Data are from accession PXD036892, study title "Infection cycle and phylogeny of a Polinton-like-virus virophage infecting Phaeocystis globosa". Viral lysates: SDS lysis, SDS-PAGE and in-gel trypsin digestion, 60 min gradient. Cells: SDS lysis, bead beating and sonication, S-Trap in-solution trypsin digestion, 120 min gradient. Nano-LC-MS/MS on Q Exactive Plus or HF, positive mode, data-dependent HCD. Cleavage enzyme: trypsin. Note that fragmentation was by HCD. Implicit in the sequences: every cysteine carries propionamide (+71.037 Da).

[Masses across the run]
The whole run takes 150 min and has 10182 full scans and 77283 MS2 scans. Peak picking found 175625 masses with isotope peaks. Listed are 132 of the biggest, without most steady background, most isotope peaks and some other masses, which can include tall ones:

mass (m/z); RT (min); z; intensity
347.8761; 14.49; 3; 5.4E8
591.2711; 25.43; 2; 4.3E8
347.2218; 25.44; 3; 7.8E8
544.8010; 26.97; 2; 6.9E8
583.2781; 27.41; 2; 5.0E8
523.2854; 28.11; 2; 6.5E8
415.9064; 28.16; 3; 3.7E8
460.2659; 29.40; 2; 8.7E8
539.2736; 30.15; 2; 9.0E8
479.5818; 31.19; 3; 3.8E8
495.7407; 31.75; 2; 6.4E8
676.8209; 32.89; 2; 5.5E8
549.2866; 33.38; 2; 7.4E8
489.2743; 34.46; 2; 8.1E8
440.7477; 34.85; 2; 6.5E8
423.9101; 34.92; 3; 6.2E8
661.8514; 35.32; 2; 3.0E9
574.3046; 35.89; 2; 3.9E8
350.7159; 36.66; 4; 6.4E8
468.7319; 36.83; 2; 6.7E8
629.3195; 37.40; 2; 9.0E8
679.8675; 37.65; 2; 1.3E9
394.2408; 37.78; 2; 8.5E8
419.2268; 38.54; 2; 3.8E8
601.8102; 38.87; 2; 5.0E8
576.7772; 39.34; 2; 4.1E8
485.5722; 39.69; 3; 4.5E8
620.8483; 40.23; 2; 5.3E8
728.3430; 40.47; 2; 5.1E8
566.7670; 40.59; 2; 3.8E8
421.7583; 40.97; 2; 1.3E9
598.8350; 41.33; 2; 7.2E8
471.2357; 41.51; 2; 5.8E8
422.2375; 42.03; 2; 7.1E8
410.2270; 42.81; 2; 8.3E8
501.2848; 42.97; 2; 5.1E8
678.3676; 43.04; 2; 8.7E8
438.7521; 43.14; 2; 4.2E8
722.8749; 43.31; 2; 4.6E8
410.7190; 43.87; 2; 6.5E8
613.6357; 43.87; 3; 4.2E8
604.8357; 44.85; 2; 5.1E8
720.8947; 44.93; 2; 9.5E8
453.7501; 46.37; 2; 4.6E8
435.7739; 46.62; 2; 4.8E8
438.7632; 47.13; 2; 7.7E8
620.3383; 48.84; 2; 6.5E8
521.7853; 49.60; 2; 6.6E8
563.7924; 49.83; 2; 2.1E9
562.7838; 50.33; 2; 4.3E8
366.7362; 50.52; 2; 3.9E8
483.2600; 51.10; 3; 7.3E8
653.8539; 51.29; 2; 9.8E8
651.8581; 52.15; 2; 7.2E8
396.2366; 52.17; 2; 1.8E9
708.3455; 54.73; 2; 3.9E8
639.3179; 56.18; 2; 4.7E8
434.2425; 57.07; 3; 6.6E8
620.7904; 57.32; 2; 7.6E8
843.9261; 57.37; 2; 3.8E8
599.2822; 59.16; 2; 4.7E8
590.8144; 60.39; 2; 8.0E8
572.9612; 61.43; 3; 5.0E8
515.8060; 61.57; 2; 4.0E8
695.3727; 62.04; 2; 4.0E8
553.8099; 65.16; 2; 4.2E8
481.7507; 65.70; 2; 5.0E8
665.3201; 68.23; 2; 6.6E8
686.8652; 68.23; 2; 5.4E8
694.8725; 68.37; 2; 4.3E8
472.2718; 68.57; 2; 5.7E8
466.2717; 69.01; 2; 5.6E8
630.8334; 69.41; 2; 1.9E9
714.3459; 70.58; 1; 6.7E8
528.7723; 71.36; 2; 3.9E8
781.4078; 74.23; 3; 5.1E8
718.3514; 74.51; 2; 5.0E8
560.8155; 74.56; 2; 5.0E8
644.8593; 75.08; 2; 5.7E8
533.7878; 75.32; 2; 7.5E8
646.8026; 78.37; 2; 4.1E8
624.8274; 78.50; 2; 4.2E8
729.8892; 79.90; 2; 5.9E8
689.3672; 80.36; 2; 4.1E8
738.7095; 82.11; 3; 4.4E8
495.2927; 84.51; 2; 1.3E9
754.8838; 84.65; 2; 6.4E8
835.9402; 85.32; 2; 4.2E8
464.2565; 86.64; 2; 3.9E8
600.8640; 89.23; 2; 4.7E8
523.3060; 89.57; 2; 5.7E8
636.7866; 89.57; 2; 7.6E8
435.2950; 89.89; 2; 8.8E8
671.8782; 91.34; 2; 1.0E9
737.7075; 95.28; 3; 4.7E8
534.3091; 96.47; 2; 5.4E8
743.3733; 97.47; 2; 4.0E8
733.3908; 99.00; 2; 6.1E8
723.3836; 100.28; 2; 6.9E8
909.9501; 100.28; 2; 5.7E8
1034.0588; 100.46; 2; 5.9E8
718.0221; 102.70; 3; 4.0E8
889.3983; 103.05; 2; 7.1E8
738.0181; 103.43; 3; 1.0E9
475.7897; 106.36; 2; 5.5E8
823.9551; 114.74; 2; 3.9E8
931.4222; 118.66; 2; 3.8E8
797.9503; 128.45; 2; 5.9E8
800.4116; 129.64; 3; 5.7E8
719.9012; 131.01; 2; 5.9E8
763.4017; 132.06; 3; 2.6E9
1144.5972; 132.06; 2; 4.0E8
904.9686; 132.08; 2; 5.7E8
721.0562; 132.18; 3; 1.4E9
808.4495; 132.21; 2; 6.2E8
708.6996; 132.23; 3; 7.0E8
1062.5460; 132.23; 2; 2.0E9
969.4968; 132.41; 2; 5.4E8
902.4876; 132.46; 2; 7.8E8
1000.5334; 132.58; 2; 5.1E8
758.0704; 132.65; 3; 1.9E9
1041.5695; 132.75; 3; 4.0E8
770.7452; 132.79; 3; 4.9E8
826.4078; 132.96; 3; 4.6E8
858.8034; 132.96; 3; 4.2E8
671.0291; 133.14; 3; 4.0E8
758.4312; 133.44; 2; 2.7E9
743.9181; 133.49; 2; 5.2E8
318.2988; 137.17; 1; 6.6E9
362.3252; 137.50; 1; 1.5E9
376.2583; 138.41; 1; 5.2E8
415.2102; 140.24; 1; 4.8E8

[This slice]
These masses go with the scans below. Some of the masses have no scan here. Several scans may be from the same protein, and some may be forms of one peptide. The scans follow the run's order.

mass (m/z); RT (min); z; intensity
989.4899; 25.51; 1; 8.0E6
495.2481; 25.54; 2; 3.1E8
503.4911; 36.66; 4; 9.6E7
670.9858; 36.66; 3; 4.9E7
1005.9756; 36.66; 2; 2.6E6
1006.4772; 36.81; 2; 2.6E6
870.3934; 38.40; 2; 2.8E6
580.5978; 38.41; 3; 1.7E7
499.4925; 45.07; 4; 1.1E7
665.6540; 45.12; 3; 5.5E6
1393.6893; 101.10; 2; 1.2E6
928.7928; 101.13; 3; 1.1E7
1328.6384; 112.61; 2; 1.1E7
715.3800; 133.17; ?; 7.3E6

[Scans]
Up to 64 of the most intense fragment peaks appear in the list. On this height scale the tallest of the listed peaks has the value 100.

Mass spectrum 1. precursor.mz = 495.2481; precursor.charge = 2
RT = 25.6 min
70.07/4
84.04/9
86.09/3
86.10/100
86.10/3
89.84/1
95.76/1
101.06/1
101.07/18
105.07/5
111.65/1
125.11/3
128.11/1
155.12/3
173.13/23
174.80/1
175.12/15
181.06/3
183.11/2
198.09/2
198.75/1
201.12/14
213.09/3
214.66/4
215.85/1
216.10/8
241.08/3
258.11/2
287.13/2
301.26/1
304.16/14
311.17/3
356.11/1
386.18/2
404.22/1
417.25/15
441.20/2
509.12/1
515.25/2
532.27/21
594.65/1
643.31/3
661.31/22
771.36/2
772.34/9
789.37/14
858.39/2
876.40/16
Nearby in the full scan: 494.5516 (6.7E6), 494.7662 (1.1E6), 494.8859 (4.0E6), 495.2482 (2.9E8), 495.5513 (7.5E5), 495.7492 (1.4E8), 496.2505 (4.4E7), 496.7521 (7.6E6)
Top candidate: LSQEDIER
Certainty: high, 99%
From: Uncharacterized protein (PANT1444_LOCUS8548, A0A7S0EII7, Phaeocystis antarctica)
Identified fragments: Imm-E-18 (84.04), Imm-L/I (86.10), Imm-Q (101.07), a2 (173.13), y1 (175.12), b2-18 (183.11), internal SQ-18 (198.09), b2 (201.12), internal SQ (216.10), internal QE (258.11), y2-17 (287.13), y2 (304.16), b3-18 (311.17), y6-18^2+ (386.18), y3 (417.25), b4-17 (441.20), y4-17 (515.25), y4 (532.27), y5-18 (643.31), y5 (661.31), y6-18 (771.36), y6-17 (772.34), y6 (789.37), y7-18 (858.39), y7 (876.40)

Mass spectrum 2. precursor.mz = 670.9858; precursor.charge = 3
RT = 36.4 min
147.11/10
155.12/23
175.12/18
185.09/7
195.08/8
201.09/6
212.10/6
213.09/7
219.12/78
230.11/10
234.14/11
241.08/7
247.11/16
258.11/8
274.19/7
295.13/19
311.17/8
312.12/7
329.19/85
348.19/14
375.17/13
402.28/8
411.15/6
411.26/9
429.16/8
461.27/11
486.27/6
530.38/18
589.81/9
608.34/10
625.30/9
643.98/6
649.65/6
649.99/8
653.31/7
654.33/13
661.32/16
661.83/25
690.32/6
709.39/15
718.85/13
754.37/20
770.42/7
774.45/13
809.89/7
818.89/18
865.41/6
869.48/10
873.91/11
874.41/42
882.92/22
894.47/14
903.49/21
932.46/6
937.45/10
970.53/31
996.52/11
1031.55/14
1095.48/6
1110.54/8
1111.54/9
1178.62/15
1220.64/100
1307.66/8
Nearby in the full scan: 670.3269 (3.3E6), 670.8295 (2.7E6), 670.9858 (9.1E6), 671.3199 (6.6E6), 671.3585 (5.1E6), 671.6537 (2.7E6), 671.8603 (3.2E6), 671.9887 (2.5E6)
Top candidate: M(+15.99)VQEAEEFQEEDKKVR
Certainty: high, 99%
From: Uncharacterized protein (PANT1444_LOCUS8548, A0A7S0EII7, Phaeocystis antarctica)
Identified fragments: y1 (175.12), a2 (219.12), b2 (247.11), y2 (274.19), b3-64 (311.17), b3 (375.17), y3 (402.28), y4 (530.38), y9^2+ (589.81), precursor-64^3+ (649.65), precursor-64^3+ iso1 (649.99), y10^2+ (654.33), y11^2+ (718.85), y12^2+ (754.37), y6 (774.45), y13-18^2+ (809.89), y13^2+ (818.89), y14-18^2+ (873.91), y14-17^2+ (874.41), y14^2+ (882.92), y7 (903.49), y15^2+ (932.46), y8 (1031.55), y9 (1178.62), y10 (1307.66)

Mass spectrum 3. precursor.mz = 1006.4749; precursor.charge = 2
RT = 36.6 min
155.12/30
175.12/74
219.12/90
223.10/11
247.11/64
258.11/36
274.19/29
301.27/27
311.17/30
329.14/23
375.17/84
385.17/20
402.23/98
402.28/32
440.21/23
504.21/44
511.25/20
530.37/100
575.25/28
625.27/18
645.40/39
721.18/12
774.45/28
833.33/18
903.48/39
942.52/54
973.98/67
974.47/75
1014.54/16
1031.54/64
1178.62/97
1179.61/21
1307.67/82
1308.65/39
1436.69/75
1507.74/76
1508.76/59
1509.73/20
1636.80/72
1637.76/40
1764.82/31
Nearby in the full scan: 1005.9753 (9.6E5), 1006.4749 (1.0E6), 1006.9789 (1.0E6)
Top candidate: M(+15.99)VQEAEEFQEEDKKVR with an M+1 precursor
Certainty: high, 99%
From: Uncharacterized protein (PANT1444_LOCUS8548, A0A7S0EII7, Phaeocystis antarctica)
Identified fragments: y1 (175.12), a2 (219.12), b2 (247.11), internal QE (258.11), y2 (274.19), b3-64 (311.17), internal QEA (329.14), b3 (375.17), y3 (402.28), b4-64 (440.21), b4 (504.21), y4 (530.37), b5 (575.25), y5 (645.40), y6 (774.45), b7 (833.33), y7 (903.48), precursor-64^2+ (973.98), y8-17 (1014.54), y8 (1031.54), y9 (1178.62), y10 (1307.67), y11 (1436.69), y12 (1507.74), y13 (1636.80), y14 (1764.82)

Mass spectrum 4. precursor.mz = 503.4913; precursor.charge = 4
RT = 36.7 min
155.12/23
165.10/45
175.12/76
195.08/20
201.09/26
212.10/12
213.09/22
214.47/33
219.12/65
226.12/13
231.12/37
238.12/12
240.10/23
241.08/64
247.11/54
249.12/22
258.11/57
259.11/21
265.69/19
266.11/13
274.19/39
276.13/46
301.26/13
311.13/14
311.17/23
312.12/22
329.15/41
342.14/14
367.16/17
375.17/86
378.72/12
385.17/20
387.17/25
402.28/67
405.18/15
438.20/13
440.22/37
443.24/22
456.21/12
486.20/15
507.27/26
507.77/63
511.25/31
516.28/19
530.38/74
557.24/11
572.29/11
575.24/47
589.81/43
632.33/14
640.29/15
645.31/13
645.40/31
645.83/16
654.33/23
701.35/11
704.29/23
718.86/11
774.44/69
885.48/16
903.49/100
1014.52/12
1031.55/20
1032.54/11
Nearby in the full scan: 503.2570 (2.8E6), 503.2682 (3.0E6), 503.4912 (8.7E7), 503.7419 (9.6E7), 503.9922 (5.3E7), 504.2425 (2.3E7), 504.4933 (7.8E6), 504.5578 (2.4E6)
The same neutral mass as scan 2, at another charge and at about the same time. Recurring here: scan 2's y3, y4, y6, y7, y8, y9^2+, y10^2+ and y11^2+.
Top candidate: M(+15.99)VQEAEEFQEEDKKVR
Certainty: high, 99%
From: Uncharacterized protein (PANT1444_LOCUS8548, A0A7S0EII7, Phaeocystis antarctica)
Identified fragments: y1 (175.12), internal EA (201.09), a2 (219.12), internal QE-18 (240.10), b2 (247.11), internal QE (258.11), y4^2+ (265.69), y2 (274.19), internal FQ (276.13), internal QEA-18 (311.13), b3-64 (311.17), internal QEA (329.15), b3 (375.17), y6-18^2+ (378.72), internal EFQ-18 (387.17), y3 (402.28), internal EFQ (405.18), y7-18^2+ (443.24), b4-18 (486.20), y8-18^2+ (507.27), y8-17^2+ (507.77), b5-64 (511.25), y8^2+ (516.28), y4 (530.38), b5-18 (557.24), b5 (575.24), y9^2+ (589.81), b6-64 (640.29), y5 (645.40), y10^2+ (654.33), b6 (704.29), y11^2+ (718.86), y6 (774.44), y7-18 (885.48), y7 (903.49), y8-17 (1014.52), y8 (1031.55)

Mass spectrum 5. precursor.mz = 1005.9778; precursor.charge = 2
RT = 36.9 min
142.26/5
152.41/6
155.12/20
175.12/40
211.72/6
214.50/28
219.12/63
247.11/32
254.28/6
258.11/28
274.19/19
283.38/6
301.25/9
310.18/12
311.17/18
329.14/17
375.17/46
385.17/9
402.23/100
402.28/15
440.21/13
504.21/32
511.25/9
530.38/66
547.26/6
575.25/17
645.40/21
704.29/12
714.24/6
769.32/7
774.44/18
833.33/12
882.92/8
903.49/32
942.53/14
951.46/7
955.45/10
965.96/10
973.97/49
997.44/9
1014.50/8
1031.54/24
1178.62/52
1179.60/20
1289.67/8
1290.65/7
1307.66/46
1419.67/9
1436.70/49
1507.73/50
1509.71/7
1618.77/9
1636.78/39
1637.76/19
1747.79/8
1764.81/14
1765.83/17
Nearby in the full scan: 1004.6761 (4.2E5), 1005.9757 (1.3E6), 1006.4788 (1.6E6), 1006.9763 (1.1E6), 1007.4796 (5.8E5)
Same neutral mass as scan 4, at another charge and at about the same time. The peaks in common include that scan's y1, y2, y3, y4, y5, y6, y7 and y8.
Top candidate: M(+15.99)VQEAEEFQEEDKKVR
Certainty: high, 99%
From: Uncharacterized protein (PANT1444_LOCUS8548, A0A7S0EII7, Phaeocystis antarctica)
Identified fragments: y1 (175.12), a2 (219.12), b2 (247.11), internal QE (258.11), y2 (274.19), b3-64 (311.17), internal QEA (329.14), b3 (375.17), y3 (402.28), b4-64 (440.21), b4 (504.21), b5-64 (511.25), y4 (530.38), a5 (547.26), b5 (575.25), y5 (645.40), b6 (704.29), y6 (774.44), b7 (833.33), y14^2+ (882.92), y7 (903.49), precursor-64^2+ (973.97), y8 (1031.54), y9 (1178.62), y10 (1307.66), y11-17 (1419.67), y11 (1436.70), y12 (1507.73), y13-18 (1618.77), y13 (1636.78), y14-17 (1747.79), y14 (1764.81), y14 iso1 (1765.83)

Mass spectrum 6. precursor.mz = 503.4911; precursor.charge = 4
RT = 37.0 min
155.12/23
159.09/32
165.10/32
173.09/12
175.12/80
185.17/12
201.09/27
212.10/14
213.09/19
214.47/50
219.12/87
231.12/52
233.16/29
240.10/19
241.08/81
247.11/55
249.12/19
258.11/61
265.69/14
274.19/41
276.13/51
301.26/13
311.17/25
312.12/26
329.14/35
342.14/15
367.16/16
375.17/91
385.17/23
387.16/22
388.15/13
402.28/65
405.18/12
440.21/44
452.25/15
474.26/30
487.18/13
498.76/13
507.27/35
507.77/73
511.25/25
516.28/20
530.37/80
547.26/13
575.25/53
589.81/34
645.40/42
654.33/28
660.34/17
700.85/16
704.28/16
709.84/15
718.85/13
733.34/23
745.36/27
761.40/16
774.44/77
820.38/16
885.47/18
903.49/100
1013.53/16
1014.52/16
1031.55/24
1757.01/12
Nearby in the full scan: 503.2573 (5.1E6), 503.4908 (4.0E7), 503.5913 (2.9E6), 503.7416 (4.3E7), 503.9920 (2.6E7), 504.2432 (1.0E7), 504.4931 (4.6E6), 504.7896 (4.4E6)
The same neutral mass as scan 2, at another charge. Shared peaks include that scan's y3, y4, y6, y7, y8, y9^2+, y10^2+ and y11^2+.
Top candidate: M(+15.99)VQEAEEFQEEDKKVR
Certainty: high, 99%
From: Uncharacterized protein (PANT1444_LOCUS8548, A0A7S0EII7, Phaeocystis antarctica)
Identified fragments: internal EA-28 (173.09), y1 (175.12), internal EA (201.09), a2 (219.12), internal QE-18 (240.10), b2 (247.11), internal QE (258.11), y4^2+ (265.69), y2 (274.19), internal FQ (276.13), b3-64 (311.17), internal QEA (329.14), b3 (375.17), internal EFQ-18 (387.16), y3 (402.28), internal EFQ (405.18), b4-64 (440.21), y7^2+ (452.25), b4-17 (487.18), y8-18^2+ (507.27), y8-17^2+ (507.77), b5-64 (511.25), y8^2+ (516.28), y4 (530.37), b5 (575.25), y9^2+ (589.81), y5 (645.40), y10^2+ (654.33), b6 (704.28), y11-18^2+ (709.84), y11^2+ (718.85), y12-18^2+ (745.36), y6 (774.44), y7-18 (885.47), y7 (903.49), y8-18 (1013.53), y8-17 (1014.52), y8 (1031.55)

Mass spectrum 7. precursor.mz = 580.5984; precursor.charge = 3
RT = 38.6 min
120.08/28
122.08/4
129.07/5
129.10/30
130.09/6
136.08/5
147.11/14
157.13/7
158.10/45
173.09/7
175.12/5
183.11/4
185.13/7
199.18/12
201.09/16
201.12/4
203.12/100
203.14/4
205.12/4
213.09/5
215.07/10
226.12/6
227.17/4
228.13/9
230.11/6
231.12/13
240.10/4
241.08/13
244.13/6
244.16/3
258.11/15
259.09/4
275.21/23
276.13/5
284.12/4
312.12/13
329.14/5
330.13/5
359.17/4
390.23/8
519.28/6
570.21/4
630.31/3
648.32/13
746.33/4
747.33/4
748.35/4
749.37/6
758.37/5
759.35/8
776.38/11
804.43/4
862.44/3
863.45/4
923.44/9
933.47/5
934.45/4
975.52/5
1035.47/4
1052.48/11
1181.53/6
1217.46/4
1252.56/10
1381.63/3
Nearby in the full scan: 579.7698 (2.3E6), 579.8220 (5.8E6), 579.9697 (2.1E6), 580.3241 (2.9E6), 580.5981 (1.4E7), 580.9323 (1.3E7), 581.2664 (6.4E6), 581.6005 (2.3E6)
Top candidate: MVQEAEEFQEEDKK
Certainty: high, 99%
From: Uncharacterized protein (PANT1444_LOCUS8548, A0A7S0EII7, Phaeocystis antarctica)
Identified fragments: Imm-F (120.08), y1-18 (129.10), y1-17 (130.09), y1 (147.11), internal EA-28 (173.09), internal EA (201.09), a2 (203.12), internal VQ (228.13), internal QE-28 (230.11), b2 (231.12), internal QE-18 (240.10), internal EE-18 (241.08), internal DK (244.13), internal QE (258.11), internal EE (259.09), y2 (275.21), internal FQ (276.13), internal EAE-18 (312.12), internal QEA (329.14), internal EAE (330.13), b3 (359.17), y3 (390.23), y4 (519.28), y5-18 (630.31), y5 (648.32), y12-18^2+ (746.33), y6-18 (758.37), y6-17 (759.35), y6 (776.38), y7 (923.44), y8-17 (1035.47), y8 (1052.48), y9 (1181.53), y10 (1252.56), y11 (1381.63)

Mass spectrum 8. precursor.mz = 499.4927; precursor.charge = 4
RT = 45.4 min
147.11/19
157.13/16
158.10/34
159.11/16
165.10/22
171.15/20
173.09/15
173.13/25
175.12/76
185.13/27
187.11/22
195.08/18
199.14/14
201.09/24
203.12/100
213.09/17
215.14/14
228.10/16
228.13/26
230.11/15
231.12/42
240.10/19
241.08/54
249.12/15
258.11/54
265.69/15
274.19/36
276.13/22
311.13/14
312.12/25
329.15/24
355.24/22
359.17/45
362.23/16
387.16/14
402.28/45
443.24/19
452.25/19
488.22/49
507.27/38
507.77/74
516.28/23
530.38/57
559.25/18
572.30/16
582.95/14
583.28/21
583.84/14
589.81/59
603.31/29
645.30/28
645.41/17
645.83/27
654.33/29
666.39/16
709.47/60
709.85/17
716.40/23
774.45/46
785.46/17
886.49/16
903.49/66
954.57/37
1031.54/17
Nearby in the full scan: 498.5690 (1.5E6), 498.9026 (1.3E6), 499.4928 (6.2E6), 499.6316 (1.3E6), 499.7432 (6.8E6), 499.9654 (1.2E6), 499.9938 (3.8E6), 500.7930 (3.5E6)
Relative to scan 6, the neutral mass is about 15.99 Da lighter. The peaks in common include scan 6's y4^2+, y6, y7, y7^2+, y8, y8^2+, y9^2+ and y10^2+. Moved by the same mass: scan 6's b2 to 231.12, b3 to 359.17, b5 to 559.25.
Top candidate: MVQEAEEFQEEDKKVR
Certainty: high, 99%
From: Uncharacterized protein (PANT1444_LOCUS8548, A0A7S0EII7, Phaeocystis antarctica)
Identified fragments: internal EA-28 (173.09), y1 (175.12), internal EA (201.09), a2 (203.12), internal VQ (228.13), internal QE-28 (230.11), b2 (231.12), internal QE-18 (240.10), internal QE (258.11), y4^2+ (265.69), y2 (274.19), internal FQ (276.13), internal QEA-18 (311.13), internal QEA (329.15), b3 (359.17), y3 (402.28), y7-18^2+ (443.24), y7^2+ (452.25), b4 (488.22), y8-18^2+ (507.27), y8-17^2+ (507.77), y8^2+ (516.28), y4 (530.38), b5 (559.25), y9^2+ (589.81), y10-17^2+ (645.83), y10^2+ (654.33), y11-18^2+ (709.85), y6 (774.45), y7 (903.49), y8 (1031.54)

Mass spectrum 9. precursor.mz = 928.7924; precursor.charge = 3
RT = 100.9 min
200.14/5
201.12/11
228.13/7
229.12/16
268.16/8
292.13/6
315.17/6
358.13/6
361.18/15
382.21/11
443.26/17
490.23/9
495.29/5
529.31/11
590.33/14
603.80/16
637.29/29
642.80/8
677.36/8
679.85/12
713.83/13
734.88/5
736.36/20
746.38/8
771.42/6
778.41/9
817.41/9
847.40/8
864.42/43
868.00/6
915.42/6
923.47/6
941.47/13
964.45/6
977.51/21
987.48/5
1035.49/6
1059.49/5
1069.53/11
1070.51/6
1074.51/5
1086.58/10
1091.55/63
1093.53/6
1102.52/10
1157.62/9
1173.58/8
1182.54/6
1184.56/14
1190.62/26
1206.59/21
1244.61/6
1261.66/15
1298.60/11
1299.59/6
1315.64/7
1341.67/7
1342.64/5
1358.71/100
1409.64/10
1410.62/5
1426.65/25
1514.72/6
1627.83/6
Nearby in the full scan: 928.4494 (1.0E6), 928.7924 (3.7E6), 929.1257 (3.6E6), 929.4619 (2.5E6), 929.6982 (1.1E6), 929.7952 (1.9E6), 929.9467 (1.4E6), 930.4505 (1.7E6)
Top candidate: KSQVFSTYQDNQPAVNIQVFEGER
Certainty: high, 99%
From: Uncharacterized protein (PANT1444_LOCUS8548, A0A7S0EII7, Phaeocystis antarctica)
Identified fragments: internal QV-28 (200.14), internal QV (228.13), internal PAV (268.16), internal YQ (292.13), internal SQV (315.17), internal QDN (358.13), y3 (361.18), internal PAVN (382.21), b4 (443.26), y4 (490.23), internal PAVNI (495.29), b5 (590.33), y5 (637.29), b6 (677.36), y12^2+ (679.85), b12^2+ (713.83), y13-18^2+ (734.88), y6 (736.36), b7 (778.41), y7 (864.42), b8-18 (923.47), b8 (941.47), y8 (977.51), b9 (1069.53), y9-17 (1074.51), y9 (1091.55), y10-17 (1173.58), b10 (1184.56), y10 (1190.62), y11 (1261.66), b11 (1298.60), y12-17 (1341.67), y12 (1358.71), b12-17 (1409.64), b12 (1426.65)

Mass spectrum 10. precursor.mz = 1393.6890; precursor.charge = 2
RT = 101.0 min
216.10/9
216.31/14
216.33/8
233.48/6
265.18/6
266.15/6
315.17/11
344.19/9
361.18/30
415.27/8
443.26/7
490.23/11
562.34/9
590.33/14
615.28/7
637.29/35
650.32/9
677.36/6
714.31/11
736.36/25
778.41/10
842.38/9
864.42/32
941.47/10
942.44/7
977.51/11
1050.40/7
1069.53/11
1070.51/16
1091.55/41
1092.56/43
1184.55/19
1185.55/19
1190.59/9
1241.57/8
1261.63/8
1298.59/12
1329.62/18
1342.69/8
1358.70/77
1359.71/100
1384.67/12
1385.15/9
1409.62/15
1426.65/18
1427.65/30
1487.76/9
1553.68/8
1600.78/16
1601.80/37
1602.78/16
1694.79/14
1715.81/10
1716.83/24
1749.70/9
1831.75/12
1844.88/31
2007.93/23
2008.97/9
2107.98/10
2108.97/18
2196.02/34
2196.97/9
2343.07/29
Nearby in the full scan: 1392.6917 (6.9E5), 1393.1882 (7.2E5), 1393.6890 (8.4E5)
Top candidate: KSQVFSTYQDNQ(+0.98)PAVNIQVFEGER with an M+1 precursor
Certainty: fairly high, 90%
From: Uncharacterized protein (PANT1444_LOCUS8548, A0A7S0EII7, Phaeocystis antarctica)
Identified fragments: internal SQ (216.10), internal SQV (315.17), b3 (344.19), y3 (361.18), a4 (415.27), b4 (443.26), y4 (490.23), a5 (562.34), b5 (590.33), y5 (637.29), b6 (677.36), b12^2+ (714.31), y6 (736.36), b7 (778.41), y7 (864.42), b8 (941.47), y8 (977.51), b9 (1069.53), y9 (1091.55), y9 iso1 (1092.56), b10 (1184.55), b10 iso1 (1185.55), y11 (1261.63), b11 (1298.59), y12 (1358.70), y12 iso1 (1359.71), precursor-17^2+ (1384.67), b12-18 (1409.62), b12 (1427.65), y13 (1487.76), y14 (1601.80), b15 (1694.79), y15 (1716.83), y16 (1844.88), y17 (2007.93), y18 (2108.97), y19 (2196.02), y20 (2343.07)

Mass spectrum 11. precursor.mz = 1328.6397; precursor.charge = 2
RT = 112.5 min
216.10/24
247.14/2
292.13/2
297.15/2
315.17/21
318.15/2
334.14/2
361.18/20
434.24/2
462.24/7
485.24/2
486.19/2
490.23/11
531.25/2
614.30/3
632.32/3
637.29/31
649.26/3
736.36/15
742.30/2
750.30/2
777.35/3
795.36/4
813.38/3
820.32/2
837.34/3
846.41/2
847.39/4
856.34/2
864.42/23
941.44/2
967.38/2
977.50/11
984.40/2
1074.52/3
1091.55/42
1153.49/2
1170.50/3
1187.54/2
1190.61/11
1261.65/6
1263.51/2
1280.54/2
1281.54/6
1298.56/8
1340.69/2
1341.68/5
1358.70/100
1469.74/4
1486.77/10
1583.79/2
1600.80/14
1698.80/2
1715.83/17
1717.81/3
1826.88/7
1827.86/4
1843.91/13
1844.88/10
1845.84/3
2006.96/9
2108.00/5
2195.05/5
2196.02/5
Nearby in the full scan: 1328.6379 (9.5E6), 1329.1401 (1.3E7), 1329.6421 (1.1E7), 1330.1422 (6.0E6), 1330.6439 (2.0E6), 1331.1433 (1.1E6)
Relative to scan 9, this peptide measures about 128.09 Da lighter. The peaks in common include scan 9's y5, y6, y7, y8, y9, y10, y11 and y12. Moved by the same mass: that scan's b4 to 315.17 (b3 here), b5 to 462.24 (b4 here), b8 to 813.38 (b7 here), b9 to 941.44 (b8 here), b11 to 1170.50 (b10 here).
Top candidate: SQVFSTYQDNQPAVNIQVFEGER
Certainty: high, 99%
From: Uncharacterized protein (PANT1444_LOCUS8548, A0A7S0EII7, Phaeocystis antarctica)
Identified fragments: b2 (216.10), internal VF (247.14), internal YQ (292.13), b3-18 (297.15), b3 (315.17), internal FEG (334.14), y3 (361.18), a4 (434.24), b4 (462.24), y4 (490.23), b5-18 (531.25), y5 (637.29), y6 (736.36), b7-18 (795.36), b7 (813.38), y7-18 (846.41), y7-17 (847.39), y7 (864.42), b8 (941.44), y8 (977.50), y9-17 (1074.52), y9 (1091.55), b10-17 (1153.49), b10 (1170.50), y10 (1190.61), y11 (1261.65), b11-18 (1280.54), b11-17 (1281.54), b11 (1298.56), y12-18 (1340.69), y12-17 (1341.68), y12 (1358.70), y13-17 (1469.74), y13 (1486.77), y14-17 (1583.79), y14 (1600.80), y15-17 (1698.80), y15 (1715.83), y16-17 (1826.88), y16 (1843.91), y17 (2006.96), y18 (2108.00), y19 (2195.05)

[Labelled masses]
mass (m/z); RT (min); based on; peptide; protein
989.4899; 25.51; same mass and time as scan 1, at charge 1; LSQEDIER; Uncharacterized protein (A0A7S0EII7)
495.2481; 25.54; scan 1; LSQEDIER; Uncharacterized protein (A0A7S0EII7)
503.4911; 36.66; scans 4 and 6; M(+15.99)VQEAEEFQEEDKKVR; Uncharacterized protein (A0A7S0EII7)
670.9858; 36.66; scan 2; M(+15.99)VQEAEEFQEEDKKVR; Uncharacterized protein (A0A7S0EII7)
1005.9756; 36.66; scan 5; M(+15.99)VQEAEEFQEEDKKVR; Uncharacterized protein (A0A7S0EII7)
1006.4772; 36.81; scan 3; M(+15.99)VQEAEEFQEEDKKVR with an M+1 precursor; Uncharacterized protein (A0A7S0EII7)
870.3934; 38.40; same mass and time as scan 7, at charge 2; MVQEAEEFQEEDKK; Uncharacterized protein (A0A7S0EII7)
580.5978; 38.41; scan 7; MVQEAEEFQEEDKK; Uncharacterized protein (A0A7S0EII7)
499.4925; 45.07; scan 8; MVQEAEEFQEEDKKVR; Uncharacterized protein (A0A7S0EII7)
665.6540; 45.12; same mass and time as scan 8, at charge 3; MVQEAEEFQEEDKKVR; Uncharacterized protein (A0A7S0EII7)
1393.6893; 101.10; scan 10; KSQVFSTYQDNQ(+0.98)PAVNIQVFEGER with an M+1 precursor; Uncharacterized protein (A0A7S0EII7)
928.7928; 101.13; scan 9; KSQVFSTYQDNQPAVNIQVFEGER; Uncharacterized protein (A0A7S0EII7)
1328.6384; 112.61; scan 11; SQVFSTYQDNQPAVNIQVFEGER; Uncharacterized protein (A0A7S0EII7)
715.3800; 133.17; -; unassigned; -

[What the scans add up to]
- Scans 1, 2, 3, 4, 5, 6, 7, 8, 9, 10 and 11: 5 peptides of Uncharacterized protein (PANT1444_LOCUS8548, A0A7S0EII7, Phaeocystis antarctica). These scans cover residues 464-487 and 550-573 of its 678 residues.